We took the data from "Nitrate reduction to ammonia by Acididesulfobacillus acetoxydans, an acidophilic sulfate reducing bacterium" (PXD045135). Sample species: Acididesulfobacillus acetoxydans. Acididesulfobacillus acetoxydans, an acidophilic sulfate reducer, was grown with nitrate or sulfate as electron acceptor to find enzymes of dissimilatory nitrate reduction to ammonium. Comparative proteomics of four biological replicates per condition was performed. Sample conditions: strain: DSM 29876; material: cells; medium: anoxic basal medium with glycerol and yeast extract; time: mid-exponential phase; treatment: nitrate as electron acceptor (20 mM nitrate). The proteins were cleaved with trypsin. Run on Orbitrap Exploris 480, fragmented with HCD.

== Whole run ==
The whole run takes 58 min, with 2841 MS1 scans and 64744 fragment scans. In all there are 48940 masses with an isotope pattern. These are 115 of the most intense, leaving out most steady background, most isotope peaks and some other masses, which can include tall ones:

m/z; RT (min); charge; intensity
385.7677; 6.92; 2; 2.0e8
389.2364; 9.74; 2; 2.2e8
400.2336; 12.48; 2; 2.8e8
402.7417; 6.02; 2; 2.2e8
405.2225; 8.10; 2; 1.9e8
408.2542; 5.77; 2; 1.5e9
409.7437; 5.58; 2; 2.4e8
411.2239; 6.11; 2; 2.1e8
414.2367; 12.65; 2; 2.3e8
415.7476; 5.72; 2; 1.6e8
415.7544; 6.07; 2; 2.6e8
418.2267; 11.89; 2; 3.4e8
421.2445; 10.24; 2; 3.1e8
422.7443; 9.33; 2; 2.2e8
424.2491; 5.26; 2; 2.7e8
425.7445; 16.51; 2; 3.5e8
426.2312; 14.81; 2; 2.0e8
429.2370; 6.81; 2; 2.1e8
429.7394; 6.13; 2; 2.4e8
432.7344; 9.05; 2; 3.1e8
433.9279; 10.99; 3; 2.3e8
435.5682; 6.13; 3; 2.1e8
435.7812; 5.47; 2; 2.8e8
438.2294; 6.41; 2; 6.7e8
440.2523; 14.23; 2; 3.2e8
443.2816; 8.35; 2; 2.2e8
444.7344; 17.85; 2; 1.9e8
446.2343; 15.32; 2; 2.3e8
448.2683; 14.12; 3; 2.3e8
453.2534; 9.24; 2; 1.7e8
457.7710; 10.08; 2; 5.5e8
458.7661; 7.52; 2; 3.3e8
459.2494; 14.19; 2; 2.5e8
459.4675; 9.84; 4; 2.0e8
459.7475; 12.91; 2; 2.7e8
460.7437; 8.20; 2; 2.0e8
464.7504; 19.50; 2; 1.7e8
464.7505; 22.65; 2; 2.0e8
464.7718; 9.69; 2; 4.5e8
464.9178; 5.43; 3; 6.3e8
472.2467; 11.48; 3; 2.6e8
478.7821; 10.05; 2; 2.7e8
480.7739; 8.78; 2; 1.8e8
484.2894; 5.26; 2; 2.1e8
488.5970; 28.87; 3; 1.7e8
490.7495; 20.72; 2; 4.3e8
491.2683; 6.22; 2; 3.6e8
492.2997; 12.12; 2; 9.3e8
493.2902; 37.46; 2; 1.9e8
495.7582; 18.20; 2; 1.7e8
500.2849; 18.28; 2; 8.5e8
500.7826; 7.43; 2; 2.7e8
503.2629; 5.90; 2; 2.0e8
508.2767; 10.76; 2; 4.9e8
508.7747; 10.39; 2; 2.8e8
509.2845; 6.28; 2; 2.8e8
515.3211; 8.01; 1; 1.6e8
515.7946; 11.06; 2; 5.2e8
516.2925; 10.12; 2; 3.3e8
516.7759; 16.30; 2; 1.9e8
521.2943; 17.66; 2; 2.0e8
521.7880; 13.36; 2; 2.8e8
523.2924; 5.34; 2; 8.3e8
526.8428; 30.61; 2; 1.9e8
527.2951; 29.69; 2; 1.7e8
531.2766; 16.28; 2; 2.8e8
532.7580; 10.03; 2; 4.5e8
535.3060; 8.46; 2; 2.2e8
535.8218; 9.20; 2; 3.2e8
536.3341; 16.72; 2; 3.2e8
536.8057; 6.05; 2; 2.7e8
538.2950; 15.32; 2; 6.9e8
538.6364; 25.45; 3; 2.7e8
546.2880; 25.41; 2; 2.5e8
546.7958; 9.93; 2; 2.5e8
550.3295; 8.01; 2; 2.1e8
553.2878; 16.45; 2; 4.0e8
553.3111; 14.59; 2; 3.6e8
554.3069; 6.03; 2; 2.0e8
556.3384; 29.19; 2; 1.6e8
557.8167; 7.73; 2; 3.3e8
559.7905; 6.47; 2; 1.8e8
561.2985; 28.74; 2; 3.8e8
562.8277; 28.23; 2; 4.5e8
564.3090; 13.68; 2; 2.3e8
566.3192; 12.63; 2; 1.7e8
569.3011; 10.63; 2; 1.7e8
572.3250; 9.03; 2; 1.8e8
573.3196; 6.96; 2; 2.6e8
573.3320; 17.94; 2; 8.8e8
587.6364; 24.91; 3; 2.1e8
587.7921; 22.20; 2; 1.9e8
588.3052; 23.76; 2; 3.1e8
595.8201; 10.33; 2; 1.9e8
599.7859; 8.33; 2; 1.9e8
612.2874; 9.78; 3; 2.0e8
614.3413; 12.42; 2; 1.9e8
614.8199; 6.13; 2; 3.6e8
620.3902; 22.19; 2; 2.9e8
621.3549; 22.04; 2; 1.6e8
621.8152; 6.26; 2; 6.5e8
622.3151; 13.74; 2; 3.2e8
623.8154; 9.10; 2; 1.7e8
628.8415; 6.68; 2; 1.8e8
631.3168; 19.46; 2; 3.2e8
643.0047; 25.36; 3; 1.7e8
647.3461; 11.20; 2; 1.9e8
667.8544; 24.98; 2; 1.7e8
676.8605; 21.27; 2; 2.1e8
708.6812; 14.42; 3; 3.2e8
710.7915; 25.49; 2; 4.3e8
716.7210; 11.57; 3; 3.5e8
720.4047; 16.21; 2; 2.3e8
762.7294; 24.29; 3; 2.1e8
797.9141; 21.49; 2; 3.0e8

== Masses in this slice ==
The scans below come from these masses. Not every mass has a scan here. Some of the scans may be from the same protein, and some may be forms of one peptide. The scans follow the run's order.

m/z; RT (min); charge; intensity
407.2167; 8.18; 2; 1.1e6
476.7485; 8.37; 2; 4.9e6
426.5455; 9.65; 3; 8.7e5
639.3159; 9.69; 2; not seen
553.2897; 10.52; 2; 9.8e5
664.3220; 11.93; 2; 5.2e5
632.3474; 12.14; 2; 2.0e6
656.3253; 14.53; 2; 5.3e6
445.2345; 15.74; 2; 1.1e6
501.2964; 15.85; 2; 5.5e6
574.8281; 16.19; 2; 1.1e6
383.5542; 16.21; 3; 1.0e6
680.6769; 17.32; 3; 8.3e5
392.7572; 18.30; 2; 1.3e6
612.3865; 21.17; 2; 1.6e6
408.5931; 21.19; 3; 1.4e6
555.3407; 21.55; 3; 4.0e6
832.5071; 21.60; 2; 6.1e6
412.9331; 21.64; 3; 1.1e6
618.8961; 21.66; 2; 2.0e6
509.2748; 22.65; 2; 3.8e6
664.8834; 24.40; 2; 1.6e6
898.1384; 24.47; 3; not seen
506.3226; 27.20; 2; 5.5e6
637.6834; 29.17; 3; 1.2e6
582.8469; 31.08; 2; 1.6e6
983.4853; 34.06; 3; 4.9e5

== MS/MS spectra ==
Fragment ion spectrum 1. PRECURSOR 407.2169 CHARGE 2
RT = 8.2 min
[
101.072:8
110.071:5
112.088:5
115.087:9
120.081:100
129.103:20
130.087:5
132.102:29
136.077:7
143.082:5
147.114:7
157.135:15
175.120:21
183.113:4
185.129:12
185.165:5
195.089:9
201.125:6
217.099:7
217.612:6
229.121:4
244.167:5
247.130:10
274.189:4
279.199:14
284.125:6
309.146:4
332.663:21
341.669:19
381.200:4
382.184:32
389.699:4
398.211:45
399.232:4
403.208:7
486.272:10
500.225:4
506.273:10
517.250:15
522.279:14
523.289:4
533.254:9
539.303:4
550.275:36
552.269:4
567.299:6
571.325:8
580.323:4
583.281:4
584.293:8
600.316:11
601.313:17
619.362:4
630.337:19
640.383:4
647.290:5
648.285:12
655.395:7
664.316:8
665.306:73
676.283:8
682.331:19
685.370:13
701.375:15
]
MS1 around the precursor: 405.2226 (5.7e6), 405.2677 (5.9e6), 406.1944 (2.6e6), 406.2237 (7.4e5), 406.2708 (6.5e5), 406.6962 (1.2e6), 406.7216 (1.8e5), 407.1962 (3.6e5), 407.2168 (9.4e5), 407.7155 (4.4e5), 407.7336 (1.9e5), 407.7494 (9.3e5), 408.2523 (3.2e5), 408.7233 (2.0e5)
Leading candidate: QNRPADL 90%
Source protein: Signal transduction histidine kinase, sporulation regulator SpoOB (DEACI_0043, A0A8S0WV81)
Peak annotations:
- 665.306: b6-NH3
- 398.211: p-H2O++
- 550.275: b5-NH3
- 382.184: b3-NH3
- 132.102: y1
- 332.663: b6-H2O++
- 341.669: b6++
- 682.331: b6
- 685.370: y6
- 247.130: y2
- 571.325: y5
- 664.316: b6-H2O
- 101.072: a1
- 567.299: b5
- 284.125: PAD internal
- 112.088: immonium R-NH3
- 381.200: b3-H2O
- 229.121: y2-H2O

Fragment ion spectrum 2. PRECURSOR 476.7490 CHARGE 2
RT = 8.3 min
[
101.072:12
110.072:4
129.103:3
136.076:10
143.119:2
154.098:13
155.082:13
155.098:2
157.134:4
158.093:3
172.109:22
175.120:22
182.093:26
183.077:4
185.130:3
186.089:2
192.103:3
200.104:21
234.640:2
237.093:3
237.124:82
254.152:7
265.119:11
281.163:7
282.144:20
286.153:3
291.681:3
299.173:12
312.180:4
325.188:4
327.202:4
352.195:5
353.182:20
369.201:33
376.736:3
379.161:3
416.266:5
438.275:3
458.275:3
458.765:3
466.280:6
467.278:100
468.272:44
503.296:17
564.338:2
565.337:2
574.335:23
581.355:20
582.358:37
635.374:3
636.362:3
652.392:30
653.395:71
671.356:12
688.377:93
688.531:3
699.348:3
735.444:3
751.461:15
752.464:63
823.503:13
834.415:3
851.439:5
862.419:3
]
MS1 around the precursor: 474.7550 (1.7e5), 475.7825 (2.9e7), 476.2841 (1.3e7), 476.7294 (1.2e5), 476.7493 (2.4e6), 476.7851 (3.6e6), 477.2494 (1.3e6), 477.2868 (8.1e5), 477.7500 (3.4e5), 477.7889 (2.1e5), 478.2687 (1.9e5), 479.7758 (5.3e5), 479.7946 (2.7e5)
Leading candidate: TYNASIQR 99%
Source protein: Glycoside hydrolase superfamily (DEACI_0245, A0A8S0W691)
Peak annotations:
- 688.377: y6
- 237.124: a2
- 574.335: y5
- 175.120: y1
- 503.296: y4
- 101.072: immonium Q
- 671.356: y6-NH3
- 265.119: b2
- 136.076: immonium Y
- 851.439: y7
- 416.266: y3
- 379.161: b3
- 286.153: y2-NH3
- 834.415: y7-NH3
- 158.093: y1-NH3
Apparently also in the isolation window: QAVALVGHR (2+), giving b2 200.104, b3 299.173, y2 312.180, y3 369.201, y4 468.272, y5 581.355, y6 652.392, y7 751.461

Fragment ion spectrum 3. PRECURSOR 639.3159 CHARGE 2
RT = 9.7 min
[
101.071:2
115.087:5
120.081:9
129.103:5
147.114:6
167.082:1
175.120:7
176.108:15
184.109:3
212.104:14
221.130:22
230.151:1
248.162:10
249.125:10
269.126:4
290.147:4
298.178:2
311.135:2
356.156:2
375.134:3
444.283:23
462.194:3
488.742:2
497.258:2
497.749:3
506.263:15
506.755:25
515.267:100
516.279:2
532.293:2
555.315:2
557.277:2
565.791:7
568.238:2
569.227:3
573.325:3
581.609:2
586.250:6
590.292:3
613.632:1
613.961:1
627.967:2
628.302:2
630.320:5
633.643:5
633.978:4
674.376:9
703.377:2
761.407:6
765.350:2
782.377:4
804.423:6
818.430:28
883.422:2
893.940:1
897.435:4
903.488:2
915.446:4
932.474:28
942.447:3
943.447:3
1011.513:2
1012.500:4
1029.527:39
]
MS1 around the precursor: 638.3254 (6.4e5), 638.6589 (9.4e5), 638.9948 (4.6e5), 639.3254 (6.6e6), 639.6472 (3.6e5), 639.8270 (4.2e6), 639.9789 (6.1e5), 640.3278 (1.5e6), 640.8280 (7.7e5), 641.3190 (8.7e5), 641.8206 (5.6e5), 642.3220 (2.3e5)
Leading candidate: MDQVTLKGDDR 90%
Source protein: Ferredoxin (DEACI_1001, A0A8S0W241)
Peak annotations:
- 175.120: y1
- 804.423: y7
- 290.147: y2
- 590.292: y5
- 375.134: b3
- 462.194: y4
- 516.279: y9++
- 101.071: immonium Q
- 903.488: y8
- 703.377: y6
Apparently also in the isolation window: FTPNGSTEPVTK (2+), giving y1 147.114, y2 248.162, b2 249.125, y4 444.283, y5 573.325, y6 674.376, y7 761.407, y8 818.430, y9 932.474, y10 1029.527

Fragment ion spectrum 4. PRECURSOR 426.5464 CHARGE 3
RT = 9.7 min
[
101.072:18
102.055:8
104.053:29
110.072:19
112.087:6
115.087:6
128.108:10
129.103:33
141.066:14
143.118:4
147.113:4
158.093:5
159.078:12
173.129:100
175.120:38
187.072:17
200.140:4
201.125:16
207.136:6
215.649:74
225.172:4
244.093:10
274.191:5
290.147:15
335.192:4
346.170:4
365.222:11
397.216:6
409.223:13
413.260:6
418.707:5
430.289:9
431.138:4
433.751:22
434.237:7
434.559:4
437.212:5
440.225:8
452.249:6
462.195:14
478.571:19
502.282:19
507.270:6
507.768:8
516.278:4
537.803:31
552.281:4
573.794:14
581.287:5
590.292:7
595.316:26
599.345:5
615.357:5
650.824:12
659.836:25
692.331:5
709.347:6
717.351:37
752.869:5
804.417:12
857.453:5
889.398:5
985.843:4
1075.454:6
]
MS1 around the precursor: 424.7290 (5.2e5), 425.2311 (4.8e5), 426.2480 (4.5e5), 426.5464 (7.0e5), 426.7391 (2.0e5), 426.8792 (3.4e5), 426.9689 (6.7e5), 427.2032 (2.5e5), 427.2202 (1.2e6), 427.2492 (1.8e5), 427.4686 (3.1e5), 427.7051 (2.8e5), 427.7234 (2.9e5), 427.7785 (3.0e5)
Same neutral mass as scan 3, in a different charge state and at about the same time. Recurring here: that scan's y1, y2, y4, y5, y7 and y9++.
Leading candidate: MDQVTLKGDDR 99%
Source protein: Ferredoxin (DEACI_1001, A0A8S0W241)
Peak annotations:
- 175.120: y1
- 104.053: immonium M
- 101.072: immonium Q
- 290.147: y2
- 573.794: y10++
- 462.195: y4
- 804.417: y7
- 507.768: y9-NH3++
- 590.292: y5
- 507.270: y9-H2O++
- 452.249: y8++
- 112.087: immonium R-NH3
- 158.093: y1-NH3
- 516.278: y9++

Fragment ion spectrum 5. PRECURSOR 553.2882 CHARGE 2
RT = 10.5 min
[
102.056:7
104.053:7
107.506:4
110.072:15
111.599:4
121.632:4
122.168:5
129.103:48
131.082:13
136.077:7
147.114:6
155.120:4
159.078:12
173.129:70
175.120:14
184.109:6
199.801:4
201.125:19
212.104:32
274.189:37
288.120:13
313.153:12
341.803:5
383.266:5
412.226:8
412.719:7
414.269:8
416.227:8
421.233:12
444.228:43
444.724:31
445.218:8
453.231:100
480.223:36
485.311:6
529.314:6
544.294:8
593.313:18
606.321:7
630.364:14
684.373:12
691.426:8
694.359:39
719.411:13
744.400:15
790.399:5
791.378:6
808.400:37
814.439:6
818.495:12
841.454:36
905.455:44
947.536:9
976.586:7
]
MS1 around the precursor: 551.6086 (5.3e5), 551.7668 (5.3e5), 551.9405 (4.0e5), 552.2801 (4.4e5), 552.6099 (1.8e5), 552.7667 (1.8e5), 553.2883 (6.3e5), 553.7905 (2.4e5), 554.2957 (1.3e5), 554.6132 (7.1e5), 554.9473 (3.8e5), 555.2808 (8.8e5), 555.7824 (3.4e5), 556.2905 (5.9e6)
Leading candidate: TVPNTLSM(+15.99)AR 99%
Source protein: Sporulation and spore germination (DEACI_0140, A0A8S0WKP5)
Peak annotations:
- 453.231: y8++
- 173.129: a2
- 905.455: y8
- 444.228: y8-H2O++
- 694.359: y6
- 808.400: y7
- 841.454: y8-CH4SO
- 480.223: y4
- 212.104: PN internal
- 444.724: y8-NH3++
- 201.125: b2
- 593.313: y5
- 744.400: y7-CH4SO
- 175.120: y1
- 630.364: y6-CH4SO
- 313.153: PNT internal
- 421.233: y8-CH4SO++
- 412.226: b4
- 416.227: y4-CH4SO
- 104.053: immonium M
- 791.378: y7-NH3
- 184.109: PN-CO internal
- 529.314: y5-CH4SO
- 790.399: y7-H2O

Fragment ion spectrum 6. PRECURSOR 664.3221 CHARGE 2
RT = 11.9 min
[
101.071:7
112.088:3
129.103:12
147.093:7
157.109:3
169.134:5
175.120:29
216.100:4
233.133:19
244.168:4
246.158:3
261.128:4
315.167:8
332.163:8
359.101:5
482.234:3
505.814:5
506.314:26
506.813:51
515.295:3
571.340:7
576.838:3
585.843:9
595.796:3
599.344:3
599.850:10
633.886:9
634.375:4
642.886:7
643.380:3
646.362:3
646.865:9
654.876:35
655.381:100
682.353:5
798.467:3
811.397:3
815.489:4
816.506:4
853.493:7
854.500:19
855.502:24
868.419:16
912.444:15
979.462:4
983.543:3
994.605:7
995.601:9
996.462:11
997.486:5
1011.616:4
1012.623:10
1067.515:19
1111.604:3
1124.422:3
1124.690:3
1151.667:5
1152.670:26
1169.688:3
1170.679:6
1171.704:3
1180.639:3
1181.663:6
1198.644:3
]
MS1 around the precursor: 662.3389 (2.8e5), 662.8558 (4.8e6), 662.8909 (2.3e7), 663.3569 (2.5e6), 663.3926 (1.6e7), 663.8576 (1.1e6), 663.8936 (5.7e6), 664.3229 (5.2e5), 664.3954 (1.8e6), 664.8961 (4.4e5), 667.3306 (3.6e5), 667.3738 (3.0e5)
Leading candidate: M(+15.99)IAQGETVSYGR 99%
Source protein: Alanine racemase (DEACI_1339, A0A8S0XB27)
Peak annotations:
- 175.120: y1
- 1067.515: y10
- 233.133: a2
- 868.419: y8
- 332.163: b3
- 101.071: immonium Q
- 682.353: y6
- 261.128: b2
- 979.462: y9-NH3
- 482.234: y4
- 811.397: y7
- 112.088: immonium R-NH3
- 157.109: y1-H2O

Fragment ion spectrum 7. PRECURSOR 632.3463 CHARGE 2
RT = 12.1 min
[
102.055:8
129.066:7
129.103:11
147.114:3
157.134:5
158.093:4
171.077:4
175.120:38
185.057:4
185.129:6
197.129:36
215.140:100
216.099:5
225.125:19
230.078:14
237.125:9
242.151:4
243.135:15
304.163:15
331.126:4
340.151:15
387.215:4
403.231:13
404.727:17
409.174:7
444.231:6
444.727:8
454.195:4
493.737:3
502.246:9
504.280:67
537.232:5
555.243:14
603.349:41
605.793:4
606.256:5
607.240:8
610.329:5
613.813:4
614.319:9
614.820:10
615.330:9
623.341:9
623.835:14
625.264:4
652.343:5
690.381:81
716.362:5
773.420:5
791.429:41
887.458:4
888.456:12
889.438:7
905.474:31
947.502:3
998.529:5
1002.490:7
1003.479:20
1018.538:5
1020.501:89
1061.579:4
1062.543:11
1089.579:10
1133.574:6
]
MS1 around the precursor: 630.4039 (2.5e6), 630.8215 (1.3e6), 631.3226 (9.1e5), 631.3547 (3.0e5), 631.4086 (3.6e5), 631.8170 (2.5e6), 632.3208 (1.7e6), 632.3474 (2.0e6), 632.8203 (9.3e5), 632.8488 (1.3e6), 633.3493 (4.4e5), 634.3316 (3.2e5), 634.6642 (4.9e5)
Leading candidate: LAGVDRYATAAR 99%
Source protein: Glycoside hydrolase superfamily (DEACI_0245, A0A8S0W691)
Peak annotations:
- 175.120: y1
- 404.727: y7++
- 623.835: p-NH3++
- 1062.543: y10-NH3
- 1089.579: b11
- 623.341: p-H2O++
- 1133.574: y11-NH3
- 185.129: b2
- 157.134: a2
- 1018.538: b10
- 652.343: y6
- 158.093: y1-NH3
- 1061.579: a11
- 242.151: b3
- 947.502: b9
Apparently also in the isolation window: EIDNTSVTVER (2+), giving b2 243.135, y2 304.163, y3 403.231, y4 504.280, y5 603.349, y6 690.381, y7 791.429, y8 905.474, y9 1020.501

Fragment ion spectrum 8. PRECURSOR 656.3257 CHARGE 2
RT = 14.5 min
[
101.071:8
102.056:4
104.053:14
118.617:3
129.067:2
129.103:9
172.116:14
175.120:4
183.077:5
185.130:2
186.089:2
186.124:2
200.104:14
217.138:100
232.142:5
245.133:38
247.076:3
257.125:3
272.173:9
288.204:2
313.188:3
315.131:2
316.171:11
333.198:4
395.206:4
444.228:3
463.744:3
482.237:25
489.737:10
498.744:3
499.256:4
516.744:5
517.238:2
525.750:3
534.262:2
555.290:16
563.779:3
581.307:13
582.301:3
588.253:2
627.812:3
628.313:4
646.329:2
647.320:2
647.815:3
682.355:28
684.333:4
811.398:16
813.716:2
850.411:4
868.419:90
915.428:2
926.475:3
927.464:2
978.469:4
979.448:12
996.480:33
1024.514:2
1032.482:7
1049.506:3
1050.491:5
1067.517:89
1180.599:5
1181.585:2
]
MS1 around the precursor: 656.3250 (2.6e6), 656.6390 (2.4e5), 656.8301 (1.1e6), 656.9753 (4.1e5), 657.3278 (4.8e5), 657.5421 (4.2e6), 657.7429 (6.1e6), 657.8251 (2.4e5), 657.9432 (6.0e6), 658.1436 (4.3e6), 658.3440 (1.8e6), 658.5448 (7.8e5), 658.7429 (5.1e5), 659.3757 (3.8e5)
Against scan 6, the neutral mass is about 15.99 Da lighter. The peaks in common include scan 6's y1, y4, y6, y7, y8 and y10. Moved by the same mass: scan 6's b2 to 245.133, b3 to 316.171.
Leading candidate: MIAQGETVSYGR 99%
Source protein: Alanine racemase (DEACI_1339, A0A8S0XB27)
Peak annotations:
- 217.138: a2
- 868.419: y8
- 1067.517: y10
- 245.133: b2
- 996.480: y9
- 682.355: y6
- 482.237: y4
- 811.398: y7
- 104.053: immonium M
- 200.104: AQ internal
- 581.307: y5
- 979.448: y9-NH3
- 316.171: b3
- 489.737: y9-H2O++
- 101.071: immonium Q
- 1180.599: y11
- 1050.491: y10-NH3
- 232.142: y2
- 175.120: y1
- 850.411: y8-H2O
- 395.206: y3
- 978.469: y9-H2O
- 102.056: immonium E
- 313.188: IAQ internal
- 647.815: p-NH3++
- 525.750: y10-NH3++
- 1049.506: y10-H2O
- 498.744: y9++
- 444.228: b4
- 257.125: AQG internal
- 647.320: p-H2O++
- 185.130: IA internal
- 534.262: y10++
- 315.131: QGE internal
- 186.089: QG internal

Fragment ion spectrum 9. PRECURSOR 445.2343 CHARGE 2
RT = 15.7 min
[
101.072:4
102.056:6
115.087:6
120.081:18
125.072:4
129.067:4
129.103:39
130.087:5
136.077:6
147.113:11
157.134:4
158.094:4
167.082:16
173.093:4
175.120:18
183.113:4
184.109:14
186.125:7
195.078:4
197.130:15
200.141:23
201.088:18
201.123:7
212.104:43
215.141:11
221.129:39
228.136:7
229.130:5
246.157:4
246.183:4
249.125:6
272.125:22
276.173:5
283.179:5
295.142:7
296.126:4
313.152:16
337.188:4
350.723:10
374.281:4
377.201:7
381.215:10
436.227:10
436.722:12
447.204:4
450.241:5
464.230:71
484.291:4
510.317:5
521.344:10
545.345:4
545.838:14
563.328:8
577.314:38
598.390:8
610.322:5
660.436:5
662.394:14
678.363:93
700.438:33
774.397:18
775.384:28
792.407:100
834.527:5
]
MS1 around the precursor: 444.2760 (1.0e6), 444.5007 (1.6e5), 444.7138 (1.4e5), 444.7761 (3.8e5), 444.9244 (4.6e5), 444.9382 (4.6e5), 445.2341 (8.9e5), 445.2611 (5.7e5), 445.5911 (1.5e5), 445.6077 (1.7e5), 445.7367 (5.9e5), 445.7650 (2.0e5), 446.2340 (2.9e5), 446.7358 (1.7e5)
Leading candidate: PNTLSMAR 99%
Source protein: Sporulation and spore germination (DEACI_0140, A0A8S0WKP5)
Peak annotations:
- 792.407: y7
- 678.363: y6
- 464.230: y4
- 212.104: b2
- 577.314: y5
- 775.384: y7-NH3
- 175.120: y1
- 774.397: y7-H2O
- 313.152: b3
- 197.130: TL-H2O internal
- 184.109: a2
- 436.722: p-NH3++
- 215.141: TL internal
- 436.227: p-H2O++
- 201.123: LS internal
- 377.201: y3
- 295.142: b3-H2O
- 229.130: y2-NH3
- 447.204: y4-NH3
- 158.094: y1-NH3
- 195.078: b2-NH3
- 246.157: y2
- 296.126: b3-NH3
- 183.113: LS-H2O internal

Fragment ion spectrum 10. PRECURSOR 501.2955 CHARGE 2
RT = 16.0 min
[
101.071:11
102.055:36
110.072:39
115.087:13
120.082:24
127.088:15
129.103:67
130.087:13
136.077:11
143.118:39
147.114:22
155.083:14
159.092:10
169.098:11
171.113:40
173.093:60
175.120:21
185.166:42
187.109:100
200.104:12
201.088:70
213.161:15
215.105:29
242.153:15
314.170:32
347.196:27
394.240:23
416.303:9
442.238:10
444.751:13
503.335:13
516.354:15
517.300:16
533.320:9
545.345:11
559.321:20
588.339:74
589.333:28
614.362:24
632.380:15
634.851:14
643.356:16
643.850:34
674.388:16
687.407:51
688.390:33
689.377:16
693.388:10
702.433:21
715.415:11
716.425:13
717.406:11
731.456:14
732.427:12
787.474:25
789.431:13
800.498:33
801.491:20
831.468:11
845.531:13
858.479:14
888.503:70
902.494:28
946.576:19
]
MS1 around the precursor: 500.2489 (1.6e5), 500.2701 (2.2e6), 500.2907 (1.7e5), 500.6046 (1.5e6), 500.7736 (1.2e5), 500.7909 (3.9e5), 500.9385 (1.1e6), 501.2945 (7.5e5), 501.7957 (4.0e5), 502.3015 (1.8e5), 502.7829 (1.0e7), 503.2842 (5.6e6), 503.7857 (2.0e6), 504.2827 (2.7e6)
Leading candidate: IGEWLAGKK 90%
Source protein: Signal transduction histidine kinase, sporulation regulator SpoOB (DEACI_0043, A0A8S0WV81)
Peak annotations:
- 888.503: y8
- 129.103: y1-H2O
- 171.113: b2
- 143.118: a2
- 102.055: immonium E
- 147.114: y1
- 702.433: y6
- 516.354: y5
- 130.087: y1-NH3
- 444.751: y8++
- 159.092: immonium W
Apparently also in the isolation window: AELVAAVAEK (2+), giving b2 201.088, b3 314.170, y3 347.196, y5 517.300, y6 588.339, y7 687.407

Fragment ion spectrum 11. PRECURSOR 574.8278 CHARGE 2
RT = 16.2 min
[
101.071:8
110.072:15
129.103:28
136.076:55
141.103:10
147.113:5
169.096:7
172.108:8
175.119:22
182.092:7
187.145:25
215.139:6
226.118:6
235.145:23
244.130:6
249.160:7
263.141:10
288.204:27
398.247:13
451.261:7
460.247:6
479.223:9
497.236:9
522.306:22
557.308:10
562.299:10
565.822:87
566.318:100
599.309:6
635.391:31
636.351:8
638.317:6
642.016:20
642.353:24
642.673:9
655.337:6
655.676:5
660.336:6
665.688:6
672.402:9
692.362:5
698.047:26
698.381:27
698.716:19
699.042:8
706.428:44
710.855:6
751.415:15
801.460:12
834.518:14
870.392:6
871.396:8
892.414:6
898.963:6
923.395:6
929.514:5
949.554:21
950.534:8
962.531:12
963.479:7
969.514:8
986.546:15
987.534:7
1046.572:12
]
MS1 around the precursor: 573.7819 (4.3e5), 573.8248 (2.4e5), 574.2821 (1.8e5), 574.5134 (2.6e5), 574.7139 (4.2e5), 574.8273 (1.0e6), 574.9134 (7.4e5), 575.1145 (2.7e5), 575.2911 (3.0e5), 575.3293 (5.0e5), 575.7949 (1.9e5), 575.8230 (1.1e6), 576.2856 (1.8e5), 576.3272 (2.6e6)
Leading candidate: QADKALAYLR 99%
Source protein: Signal transduction histidine kinase, sporulation regulator SpoOB (DEACI_0043, A0A8S0WV81)
Peak annotations:
- 566.318: p-NH3++
- 565.822: p-H2O++
- 136.076: immonium Y
- 706.428: y6
- 635.391: y5
- 288.204: y2
- 698.381: b7
- 175.119: y1
- 522.306: y4
- 949.554: y8
- 834.518: y7
- 497.236: b5-NH3
- 101.071: a1
- 172.108: a2
- 182.092: b2-H2O
- 244.130: DK internal

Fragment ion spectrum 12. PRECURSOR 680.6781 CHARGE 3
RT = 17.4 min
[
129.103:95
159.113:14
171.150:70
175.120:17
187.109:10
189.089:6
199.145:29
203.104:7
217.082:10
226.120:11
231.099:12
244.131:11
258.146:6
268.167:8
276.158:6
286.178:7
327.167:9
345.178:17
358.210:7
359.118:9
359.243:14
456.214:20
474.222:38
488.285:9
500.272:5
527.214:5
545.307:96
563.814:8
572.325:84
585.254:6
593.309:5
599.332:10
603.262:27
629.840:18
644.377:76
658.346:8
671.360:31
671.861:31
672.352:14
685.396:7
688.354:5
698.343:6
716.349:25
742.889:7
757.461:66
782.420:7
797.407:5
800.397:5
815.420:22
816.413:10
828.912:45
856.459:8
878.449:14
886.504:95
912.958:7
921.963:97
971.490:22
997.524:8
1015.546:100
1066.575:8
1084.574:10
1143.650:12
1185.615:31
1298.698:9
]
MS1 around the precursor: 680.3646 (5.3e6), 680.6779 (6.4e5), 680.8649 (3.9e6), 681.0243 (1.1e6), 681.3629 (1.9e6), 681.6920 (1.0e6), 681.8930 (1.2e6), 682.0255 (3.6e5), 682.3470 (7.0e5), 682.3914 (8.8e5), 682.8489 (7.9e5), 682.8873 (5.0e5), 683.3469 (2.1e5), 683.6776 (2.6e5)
Leading candidate: TEATLNEDVGQVTVSHPGGK selected as M+1 50% / DLHEAVGGIMMLDGIEALR 5% / something unlisted 45%
Source protein: Ferredoxin (DEACI_1001, A0A8S0W241), if the peptide is right
Peak annotations under the best match:
- 129.103: y1-H2O
- 231.099: b2
- 244.131: y3-NH3
- 187.109: y2-NH3
- 1066.575: y11
- 203.104: a2
- 782.420: y8
- 358.210: y4

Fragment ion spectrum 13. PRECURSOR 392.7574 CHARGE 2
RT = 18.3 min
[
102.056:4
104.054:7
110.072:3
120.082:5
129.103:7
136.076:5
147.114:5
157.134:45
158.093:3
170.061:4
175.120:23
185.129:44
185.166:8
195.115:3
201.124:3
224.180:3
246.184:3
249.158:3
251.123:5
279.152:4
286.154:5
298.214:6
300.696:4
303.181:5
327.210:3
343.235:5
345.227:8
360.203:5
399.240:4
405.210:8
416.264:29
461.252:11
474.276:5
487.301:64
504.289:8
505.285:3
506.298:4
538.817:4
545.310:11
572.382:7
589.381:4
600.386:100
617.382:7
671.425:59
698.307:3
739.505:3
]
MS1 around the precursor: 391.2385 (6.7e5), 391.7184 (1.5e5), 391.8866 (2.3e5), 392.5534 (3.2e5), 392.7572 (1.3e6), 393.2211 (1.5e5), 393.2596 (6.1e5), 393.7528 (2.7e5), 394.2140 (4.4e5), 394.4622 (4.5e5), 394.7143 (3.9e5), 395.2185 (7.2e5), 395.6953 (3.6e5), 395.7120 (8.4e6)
Leading candidate: IALAIQR 75% / LALALQR 20%
Source protein: Ribonuclease Y (rny, A0A8S0WH74)
Peak annotations under the best match:
- 600.386: y5
- 487.301: y4
- 671.425: y6
- 157.134: a2
- 185.129: b2
- 416.264: y3
- 175.120: y1
- 298.214: b3
- 286.154: y2-NH3
- 303.181: y2
- 300.696: y5++
- 399.240: y3-NH3
- 158.093: y1-NH3

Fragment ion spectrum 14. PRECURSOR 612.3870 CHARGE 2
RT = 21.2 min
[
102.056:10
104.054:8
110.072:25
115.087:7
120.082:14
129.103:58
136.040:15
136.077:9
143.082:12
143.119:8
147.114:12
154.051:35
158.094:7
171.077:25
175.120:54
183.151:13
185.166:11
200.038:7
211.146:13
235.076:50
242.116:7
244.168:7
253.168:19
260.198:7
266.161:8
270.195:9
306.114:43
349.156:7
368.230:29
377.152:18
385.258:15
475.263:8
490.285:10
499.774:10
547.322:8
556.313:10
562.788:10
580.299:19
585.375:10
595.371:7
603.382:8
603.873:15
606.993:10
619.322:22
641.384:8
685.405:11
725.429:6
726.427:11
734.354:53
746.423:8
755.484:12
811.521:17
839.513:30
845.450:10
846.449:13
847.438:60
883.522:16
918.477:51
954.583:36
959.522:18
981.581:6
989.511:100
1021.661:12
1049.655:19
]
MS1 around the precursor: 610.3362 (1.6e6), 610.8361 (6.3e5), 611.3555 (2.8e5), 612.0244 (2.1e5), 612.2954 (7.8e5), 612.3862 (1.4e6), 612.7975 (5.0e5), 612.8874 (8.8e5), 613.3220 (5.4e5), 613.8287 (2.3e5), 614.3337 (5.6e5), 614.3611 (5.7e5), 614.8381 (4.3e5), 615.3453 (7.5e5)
Leading candidate: LRAQGLSIPLR 99%
Source protein: Alanine racemase (DEACI_1339, A0A8S0XB27)
Peak annotations:
- 175.120: y1
- 954.583: y9
- 839.513: b8
- 368.230: y3-NH3
- 1049.655: b10
- 253.168: b2-NH3
- 811.521: a8
- 385.258: y3
- 603.873: p-NH3++
- 1021.661: a10
- 755.484: y7
- 726.427: b7
- 585.375: y5
- 270.195: b2
- 603.382: p-H2O++
- 547.322: y10-NH3++
- 158.094: y1-NH3
Apparently also in the isolation window: SM(+15.99)AAIDEAMLR (2+), giving b2 235.076, b3 306.114, b4 377.152, y4 490.285, y5 619.322, y6 734.354, y7 847.438, y8 918.477, y9 989.511

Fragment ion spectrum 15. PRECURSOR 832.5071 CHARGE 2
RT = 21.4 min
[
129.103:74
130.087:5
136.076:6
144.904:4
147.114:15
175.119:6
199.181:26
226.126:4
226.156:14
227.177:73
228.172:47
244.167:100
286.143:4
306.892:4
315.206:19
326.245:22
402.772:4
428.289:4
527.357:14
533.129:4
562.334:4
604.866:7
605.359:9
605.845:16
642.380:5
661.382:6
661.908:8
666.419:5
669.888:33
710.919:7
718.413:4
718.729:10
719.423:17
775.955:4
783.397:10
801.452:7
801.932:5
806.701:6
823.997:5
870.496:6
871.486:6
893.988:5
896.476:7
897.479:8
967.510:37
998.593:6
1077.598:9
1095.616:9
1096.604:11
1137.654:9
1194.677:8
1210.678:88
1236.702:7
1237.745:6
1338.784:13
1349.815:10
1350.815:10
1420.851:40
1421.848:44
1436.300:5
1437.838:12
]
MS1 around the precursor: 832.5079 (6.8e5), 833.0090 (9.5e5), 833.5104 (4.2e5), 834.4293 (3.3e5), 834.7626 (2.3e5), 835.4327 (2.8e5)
Leading candidate: IIVKPDKIDDVLAPK 99%
Source protein: Ribonuclease Y (rny, A0A8S0WH74)
Peak annotations:
- 244.167: y2
- 1210.678: y11
- 129.103: y1-H2O
- 227.177: b2
- 228.172: VK internal
- 1421.848: b13 iso1
- 1420.851: b13
- 669.888: y12++
- 199.181: a2
- 326.245: b3
- 315.206: y3
- 719.423: y13++
- 605.845: y11++
- 147.114: y1
- 527.357: y5
- 226.156: y2-H2O
- 1338.784: y12
- 1437.838: y13
- 1096.604: y10-NH3
- 1350.815: b12 iso1
- 1349.815: b12
- 1137.654: b10
- 1095.616: y10-H2O
- 710.919: b13++
- 870.496: y8
- 998.593: y9
- 661.382: y12-NH3++
- 130.087: y1-NH3
- 642.380: y6
- 666.419: b6
- 823.997: p-NH3++
- 775.955: y14++
- 428.289: y4

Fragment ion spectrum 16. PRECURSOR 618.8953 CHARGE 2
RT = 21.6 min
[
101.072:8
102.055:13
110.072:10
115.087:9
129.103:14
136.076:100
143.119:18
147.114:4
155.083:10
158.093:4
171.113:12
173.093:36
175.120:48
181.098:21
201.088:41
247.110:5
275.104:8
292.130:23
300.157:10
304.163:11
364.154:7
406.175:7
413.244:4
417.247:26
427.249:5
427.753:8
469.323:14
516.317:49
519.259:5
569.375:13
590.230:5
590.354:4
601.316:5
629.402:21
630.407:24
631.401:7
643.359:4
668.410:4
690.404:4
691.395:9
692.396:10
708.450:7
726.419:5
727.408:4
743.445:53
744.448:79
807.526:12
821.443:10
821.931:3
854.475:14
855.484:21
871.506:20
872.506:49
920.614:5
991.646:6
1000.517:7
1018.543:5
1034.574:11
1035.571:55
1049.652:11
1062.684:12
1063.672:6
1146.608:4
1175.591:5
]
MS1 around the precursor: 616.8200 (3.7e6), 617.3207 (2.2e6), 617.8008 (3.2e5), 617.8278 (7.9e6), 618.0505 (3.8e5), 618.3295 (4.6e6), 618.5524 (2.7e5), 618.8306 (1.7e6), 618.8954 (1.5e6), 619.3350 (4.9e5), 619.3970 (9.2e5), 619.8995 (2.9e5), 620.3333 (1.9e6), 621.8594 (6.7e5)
Leading candidate: AVEIVRPLLAR 99%
Source protein: Ferredoxin (DEACI_1001, A0A8S0W241)
Peak annotations:
- 175.120: y1
- 143.119: a2
- 469.323: y8++
- 569.375: y5
- 102.055: immonium E
- 171.113: b2
- 1062.684: b10
- 807.526: y7-NH3
- 1049.652: y9-NH3
- 300.157: b3
- 708.450: y6-NH3
- 991.646: b9
- 920.614: y8-NH3
- 413.244: b4
- 668.410: b6
- 158.093: y1-NH3
Apparently also in the isolation window: AEYQNIVLER (2+), giving b2 201.088, y2 304.163, b3 364.154, y3 417.247, y4 516.317, y5 629.402, y6 743.445, y7 871.506, y8 1034.574

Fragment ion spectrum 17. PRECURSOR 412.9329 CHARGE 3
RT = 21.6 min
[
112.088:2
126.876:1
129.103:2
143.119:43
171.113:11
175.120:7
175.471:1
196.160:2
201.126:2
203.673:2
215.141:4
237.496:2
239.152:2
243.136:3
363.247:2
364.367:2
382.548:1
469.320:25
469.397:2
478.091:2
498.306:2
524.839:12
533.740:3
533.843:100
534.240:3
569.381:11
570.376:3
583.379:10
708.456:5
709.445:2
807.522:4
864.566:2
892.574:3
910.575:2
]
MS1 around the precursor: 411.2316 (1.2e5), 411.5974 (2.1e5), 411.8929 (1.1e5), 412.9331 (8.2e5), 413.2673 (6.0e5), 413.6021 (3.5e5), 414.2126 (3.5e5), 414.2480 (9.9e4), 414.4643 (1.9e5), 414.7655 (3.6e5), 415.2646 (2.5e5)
Same neutral mass as scan 16, in a different charge state and at about the same time. Recurring here: that scan's b2, y1, y5 and y8++.
Leading candidate: AVEIVRPLLAR 99%
Source protein: Ferredoxin (DEACI_1001, A0A8S0W241)
Peak annotations:
- 533.843: y9++
- 143.119: a2
- 469.320: y8++
- 524.839: y9-H2O++
- 569.381: y5
- 171.113: b2
- 583.379: y10++
- 175.120: y1
- 708.456: y6-NH3
- 215.141: EI-CO internal
- 807.522: y7-NH3
- 243.136: EI internal
- 498.306: EIVR internal
- 112.088: immonium R-NH3
- 363.247: y6++

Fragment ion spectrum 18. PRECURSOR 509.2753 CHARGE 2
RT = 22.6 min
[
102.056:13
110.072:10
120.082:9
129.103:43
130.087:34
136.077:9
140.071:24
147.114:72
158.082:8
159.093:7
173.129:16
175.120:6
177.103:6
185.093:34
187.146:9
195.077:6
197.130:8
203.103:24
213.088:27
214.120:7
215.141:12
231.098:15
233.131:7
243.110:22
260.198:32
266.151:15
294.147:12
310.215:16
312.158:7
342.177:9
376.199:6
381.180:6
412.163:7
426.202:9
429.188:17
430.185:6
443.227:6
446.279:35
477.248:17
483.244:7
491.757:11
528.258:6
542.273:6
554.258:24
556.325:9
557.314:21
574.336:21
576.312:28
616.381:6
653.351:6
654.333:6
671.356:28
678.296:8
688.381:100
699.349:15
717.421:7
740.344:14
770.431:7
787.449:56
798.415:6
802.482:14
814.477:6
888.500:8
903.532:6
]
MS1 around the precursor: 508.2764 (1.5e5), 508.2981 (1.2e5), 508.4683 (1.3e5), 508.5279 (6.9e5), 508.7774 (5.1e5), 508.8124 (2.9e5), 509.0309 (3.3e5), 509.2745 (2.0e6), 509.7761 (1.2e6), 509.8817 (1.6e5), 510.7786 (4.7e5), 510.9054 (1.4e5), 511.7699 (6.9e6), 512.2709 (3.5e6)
Leading candidate: ETVNQWLK 99%
Source protein: Sporulation and spore germination (DEACI_0140, A0A8S0WKP5)
Peak annotations:
- 688.381: y5
- 147.114: y1
- 787.449: y6
- 129.103: y1-H2O
- 446.279: y3
- 130.087: y1-NH3
- 260.198: y2
- 671.356: y5-NH3
- 213.088: b2-H2O
- 554.258: b5-H2O
- 203.103: a2
- 243.110: NQ internal
- 574.336: y4
- 557.314: y4-NH3
- 429.188: NQW internal
- 231.098: b2
- 740.344: b6-H2O
- 102.056: a1
- 426.202: b4-H2O
- 556.325: y4-H2O
- 342.177: VNQ internal
- 888.500: y7
- 770.431: y6-NH3
- 312.158: b3-H2O
- 159.093: immonium W
- 214.120: VN internal
- 542.273: NQWL internal
- 528.258: VNQW internal
- 443.227: TVNQ internal

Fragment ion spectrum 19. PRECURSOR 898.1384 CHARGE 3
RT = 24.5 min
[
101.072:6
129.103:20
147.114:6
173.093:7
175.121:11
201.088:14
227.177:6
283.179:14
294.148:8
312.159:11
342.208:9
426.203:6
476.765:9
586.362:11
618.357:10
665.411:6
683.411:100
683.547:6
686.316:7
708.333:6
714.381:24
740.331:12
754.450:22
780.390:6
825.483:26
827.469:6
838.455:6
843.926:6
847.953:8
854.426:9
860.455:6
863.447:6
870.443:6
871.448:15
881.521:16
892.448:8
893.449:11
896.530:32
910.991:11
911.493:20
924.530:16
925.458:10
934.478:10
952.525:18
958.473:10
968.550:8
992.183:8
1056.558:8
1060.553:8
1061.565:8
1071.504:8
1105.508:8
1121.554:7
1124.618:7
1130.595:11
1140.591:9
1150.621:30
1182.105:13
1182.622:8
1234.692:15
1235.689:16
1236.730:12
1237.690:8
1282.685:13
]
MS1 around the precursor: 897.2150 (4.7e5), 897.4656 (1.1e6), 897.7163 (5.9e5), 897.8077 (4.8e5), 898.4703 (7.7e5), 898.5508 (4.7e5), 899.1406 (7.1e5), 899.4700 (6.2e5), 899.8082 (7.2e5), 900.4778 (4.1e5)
Leading candidate: ETVNQWLKGPGAQGGGSQAAAPPGTALK selected as M+1 90%
Source protein: Sporulation and spore germination (DEACI_0140, A0A8S0WKP5)
Peak annotations:
- 683.411: y7
- 896.530: y10
- 1150.621: y13-H2O
- 825.483: y9
- 754.450: y8
- 129.103: y1-H2O
- 911.493: y21++ iso1
- 871.448: b7
- 283.179: KGP internal
- 1282.685: y15
- 740.331: b6-H2O
- 312.159: b3-H2O
- 586.362: y6
- 910.991: y21++
- 925.458: b19-NH3++
- 854.426: b7-NH3
- 342.208: y7++
- 1060.553: y23++
- 1056.558: b9
- 1124.618: y24++
- 173.093: TA internal
- 1121.554: b24-H2O++
- 147.114: y1
- 665.411: y7-H2O
- 101.072: immonium Q
- 426.203: b4-H2O

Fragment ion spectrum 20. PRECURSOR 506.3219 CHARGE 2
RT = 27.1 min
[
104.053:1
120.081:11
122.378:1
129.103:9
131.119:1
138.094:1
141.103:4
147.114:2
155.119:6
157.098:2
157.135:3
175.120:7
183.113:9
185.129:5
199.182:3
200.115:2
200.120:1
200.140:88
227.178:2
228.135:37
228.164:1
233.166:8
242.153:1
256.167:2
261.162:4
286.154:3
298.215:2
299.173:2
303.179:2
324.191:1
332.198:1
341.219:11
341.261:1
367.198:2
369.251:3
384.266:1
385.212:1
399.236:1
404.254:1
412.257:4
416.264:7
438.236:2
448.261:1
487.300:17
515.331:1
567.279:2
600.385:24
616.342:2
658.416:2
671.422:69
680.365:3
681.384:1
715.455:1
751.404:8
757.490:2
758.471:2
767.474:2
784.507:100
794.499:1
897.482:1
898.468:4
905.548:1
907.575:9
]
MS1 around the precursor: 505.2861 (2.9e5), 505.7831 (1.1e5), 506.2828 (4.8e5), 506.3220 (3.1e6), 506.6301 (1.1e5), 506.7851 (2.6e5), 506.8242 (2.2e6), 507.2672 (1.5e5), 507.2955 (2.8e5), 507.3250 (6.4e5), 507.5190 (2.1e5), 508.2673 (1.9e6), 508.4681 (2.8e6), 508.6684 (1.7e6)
Leading candidate: NIIALAIQR 99%
Source protein: Ribonuclease Y (rny, A0A8S0WH74)
Peak annotations:
- 784.507: y7
- 200.140: a2
- 671.422: y6
- 228.135: b2
- 600.385: y5
- 487.300: y4
- 341.219: b3
- 175.120: y1
- 416.264: y3
- 185.129: IA internal
- 412.257: b4
- 369.251: IALA internal
- 286.154: y2-NH3
- 157.135: IA-CO internal
- 199.182: II-CO internal
- 256.167: ALA internal
- 303.179: y2
- 767.474: y7-NH3
- 227.178: II internal
- 298.215: IIA internal
- 324.191: b3-NH3
- 399.236: y3-NH3
- 242.153: IQ internal
Apparently also in the isolation window: LFALEAYGK (2+), giving y1 147.114, b2 261.162, b3 332.198, y3 367.198, y4 438.236, y5 567.279, y6 680.365, y7 751.404, y8 898.468

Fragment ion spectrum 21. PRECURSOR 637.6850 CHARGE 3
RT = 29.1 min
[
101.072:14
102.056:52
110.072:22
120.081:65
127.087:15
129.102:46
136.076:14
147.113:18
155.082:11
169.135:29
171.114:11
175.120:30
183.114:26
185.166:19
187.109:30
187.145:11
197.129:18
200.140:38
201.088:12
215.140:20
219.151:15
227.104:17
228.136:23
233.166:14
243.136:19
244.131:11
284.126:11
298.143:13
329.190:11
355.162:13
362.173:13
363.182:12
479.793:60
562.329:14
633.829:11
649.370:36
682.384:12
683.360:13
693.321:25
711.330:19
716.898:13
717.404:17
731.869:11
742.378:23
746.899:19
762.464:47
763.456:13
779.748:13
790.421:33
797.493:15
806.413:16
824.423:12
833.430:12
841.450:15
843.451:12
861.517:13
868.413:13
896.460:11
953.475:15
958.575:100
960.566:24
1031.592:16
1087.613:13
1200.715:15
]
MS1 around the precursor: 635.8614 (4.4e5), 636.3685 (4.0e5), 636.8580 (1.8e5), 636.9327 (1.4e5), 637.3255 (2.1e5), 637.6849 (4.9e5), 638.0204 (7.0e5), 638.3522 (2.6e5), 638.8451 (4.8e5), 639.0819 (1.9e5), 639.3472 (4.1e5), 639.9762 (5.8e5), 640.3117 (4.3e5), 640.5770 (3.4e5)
Leading candidate: QVGPEAELEPVLSWKTK 99%
Source protein: Alanine racemase (DEACI_1339, A0A8S0XB27)
Peak annotations:
- 958.575: y8
- 479.793: y8++
- 102.056: immonium E
- 762.464: y6
- 129.102: y1-H2O
- 200.140: a2
- 649.370: y5
- 693.321: b7-H2O
- 228.136: b2
- 711.330: b7
- 147.113: y1
- 806.413: b8-H2O
- 1200.715: y10
- 953.475: b9
- 101.072: a1
- 562.329: y4
- 861.517: y7
- 1087.613: y9
- 355.162: GPEA internal
- 298.143: PEA internal
- 833.430: y15-H2O++
- 824.423: b8
- 284.126: GPE internal

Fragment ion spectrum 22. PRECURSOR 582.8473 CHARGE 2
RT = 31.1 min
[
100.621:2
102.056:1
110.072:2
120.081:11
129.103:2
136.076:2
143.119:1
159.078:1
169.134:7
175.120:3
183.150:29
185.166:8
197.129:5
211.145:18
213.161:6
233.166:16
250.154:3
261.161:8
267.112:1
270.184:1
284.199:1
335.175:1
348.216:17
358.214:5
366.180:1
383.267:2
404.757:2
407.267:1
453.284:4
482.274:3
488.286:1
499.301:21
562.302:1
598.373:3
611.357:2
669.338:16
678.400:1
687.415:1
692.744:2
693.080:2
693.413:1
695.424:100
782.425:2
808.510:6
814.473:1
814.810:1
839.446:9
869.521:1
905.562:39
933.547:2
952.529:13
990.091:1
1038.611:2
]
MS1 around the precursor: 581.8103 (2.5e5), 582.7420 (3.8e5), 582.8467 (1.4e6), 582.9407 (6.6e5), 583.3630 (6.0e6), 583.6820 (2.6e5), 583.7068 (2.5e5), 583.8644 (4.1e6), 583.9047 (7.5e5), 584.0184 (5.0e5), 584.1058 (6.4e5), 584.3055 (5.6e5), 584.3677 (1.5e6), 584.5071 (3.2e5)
Leading candidate: VLLGLPYYAR 99%
Source protein: Glycoside hydrolase superfamily (DEACI_0245, A0A8S0W691)
Peak annotations:
- 669.338: y5
- 952.529: y8
- 839.446: y7
- 185.166: a2
- 213.161: b2
- 175.120: y1
- 383.267: b4
- 136.076: immonium Y
- 782.425: y6
- 335.175: y5++
Apparently also in the isolation window: FLPLPVPQVR (2+), giving b2 261.161, b3 358.214, y4 499.301, y5 598.373, y6 695.424, y7 808.510, y8 905.562

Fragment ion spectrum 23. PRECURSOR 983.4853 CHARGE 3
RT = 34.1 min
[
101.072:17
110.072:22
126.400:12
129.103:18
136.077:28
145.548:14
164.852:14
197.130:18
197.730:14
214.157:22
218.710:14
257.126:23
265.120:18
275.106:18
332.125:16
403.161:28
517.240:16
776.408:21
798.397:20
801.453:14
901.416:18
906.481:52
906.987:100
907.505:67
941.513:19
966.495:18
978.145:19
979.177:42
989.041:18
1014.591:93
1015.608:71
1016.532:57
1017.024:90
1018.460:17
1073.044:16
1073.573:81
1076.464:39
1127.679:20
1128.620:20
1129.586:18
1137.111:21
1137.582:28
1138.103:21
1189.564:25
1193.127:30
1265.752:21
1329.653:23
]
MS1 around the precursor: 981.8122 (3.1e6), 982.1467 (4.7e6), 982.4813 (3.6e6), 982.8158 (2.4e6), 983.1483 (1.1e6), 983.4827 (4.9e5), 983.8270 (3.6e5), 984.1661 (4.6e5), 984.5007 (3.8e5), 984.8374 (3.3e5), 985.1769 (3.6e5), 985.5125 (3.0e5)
Leading candidate: no reliable match

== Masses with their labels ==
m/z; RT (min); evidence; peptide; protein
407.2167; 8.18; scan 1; QNRPADL; Signal transduction histidine kinase, sporulation regulator SpoOB (A0A8S0WV81)
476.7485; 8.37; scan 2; TYNASIQR; Glycoside hydrolase superfamily (A0A8S0W691)
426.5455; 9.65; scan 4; MDQVTLKGDDR; Ferredoxin (A0A8S0W241)
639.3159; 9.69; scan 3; MDQVTLKGDDR; Ferredoxin (A0A8S0W241)
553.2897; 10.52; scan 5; TVPNTLSM(+15.99)AR; Sporulation and spore germination (A0A8S0WKP5)
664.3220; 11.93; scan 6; M(+15.99)IAQGETVSYGR; Alanine racemase (A0A8S0XB27)
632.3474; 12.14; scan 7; LAGVDRYATAAR; Glycoside hydrolase superfamily (A0A8S0W691)
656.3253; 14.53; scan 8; MIAQGETVSYGR; Alanine racemase (A0A8S0XB27)
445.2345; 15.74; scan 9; PNTLSMAR; Sporulation and spore germination (A0A8S0WKP5)
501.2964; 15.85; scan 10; IGEWLAGKK; Signal transduction histidine kinase, sporulation regulator SpoOB (A0A8S0WV81)
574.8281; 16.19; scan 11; QADKALAYLR; Signal transduction histidine kinase, sporulation regulator SpoOB (A0A8S0WV81)
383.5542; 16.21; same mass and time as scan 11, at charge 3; QADKALAYLR; Signal transduction histidine kinase, sporulation regulator SpoOB (A0A8S0WV81)
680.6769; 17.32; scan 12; TEATLNEDVGQVTVSHPGGK selected as M+1 (uncertain); Ferredoxin (A0A8S0W241), if the peptide is right
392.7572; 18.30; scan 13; IALAIQR (I or L uncertain); rny
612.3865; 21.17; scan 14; LRAQGLSIPLR; Alanine racemase (A0A8S0XB27)
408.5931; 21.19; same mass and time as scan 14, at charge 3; LRAQGLSIPLR; Alanine racemase (A0A8S0XB27)
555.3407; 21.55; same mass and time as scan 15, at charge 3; IIVKPDKIDDVLAPK; rny
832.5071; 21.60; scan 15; IIVKPDKIDDVLAPK; rny
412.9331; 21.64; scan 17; AVEIVRPLLAR; Ferredoxin (A0A8S0W241)
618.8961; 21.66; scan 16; AVEIVRPLLAR; Ferredoxin (A0A8S0W241)
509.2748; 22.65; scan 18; ETVNQWLK; Sporulation and spore germination (A0A8S0WKP5)
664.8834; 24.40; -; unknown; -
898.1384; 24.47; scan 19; ETVNQWLKGPGAQGGGSQAAAPPGTALK selected as M+1; Sporulation and spore germination (A0A8S0WKP5)
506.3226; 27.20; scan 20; NIIALAIQR; rny
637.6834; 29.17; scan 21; QVGPEAELEPVLSWKTK; Alanine racemase (A0A8S0XB27)
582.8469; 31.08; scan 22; VLLGLPYYAR; Glycoside hydrolase superfamily (A0A8S0W691)
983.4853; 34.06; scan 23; unknown; -

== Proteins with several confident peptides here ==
- Scans 1, 10 and 11: 3 peptides of Signal transduction histidine kinase, sporulation regulator SpoOB (DEACI_0043, A0A8S0WV81). These scans cover residues 45-54, 172-180 and 183-189 of its 189 residues.
- Scans 2, 7 and 22: 3 peptides of Glycoside hydrolase superfamily (DEACI_0245, A0A8S0W691). These scans cover residues 59-70, 575-584 and 615-622 of its 702 residues.
- Scans 3, 4, 16 and 17: 2 peptides of Ferredoxin (DEACI_1001, A0A8S0W241). These scans cover residues 263-273 and 364-374 of its 389 residues. Scan 12 may belong here too.
- Scans 5, 9, 18 and 19: 4 peptides of Sporulation and spore germination (DEACI_0140, A0A8S0WKP5). These scans cover residues 91-128 of its 307 residues.
- Scans 6, 8, 14 and 21: 3 peptides of Alanine racemase (DEACI_1339, A0A8S0XB27). These scans cover residues 188-198, 231-247 and 253-264 of its 371 residues.
- Scans 13, 15 and 20: 3 peptides of Ribonuclease Y (rny, A0A8S0WH74). These scans cover residues 188-196 and 468-482 of its 516 residues.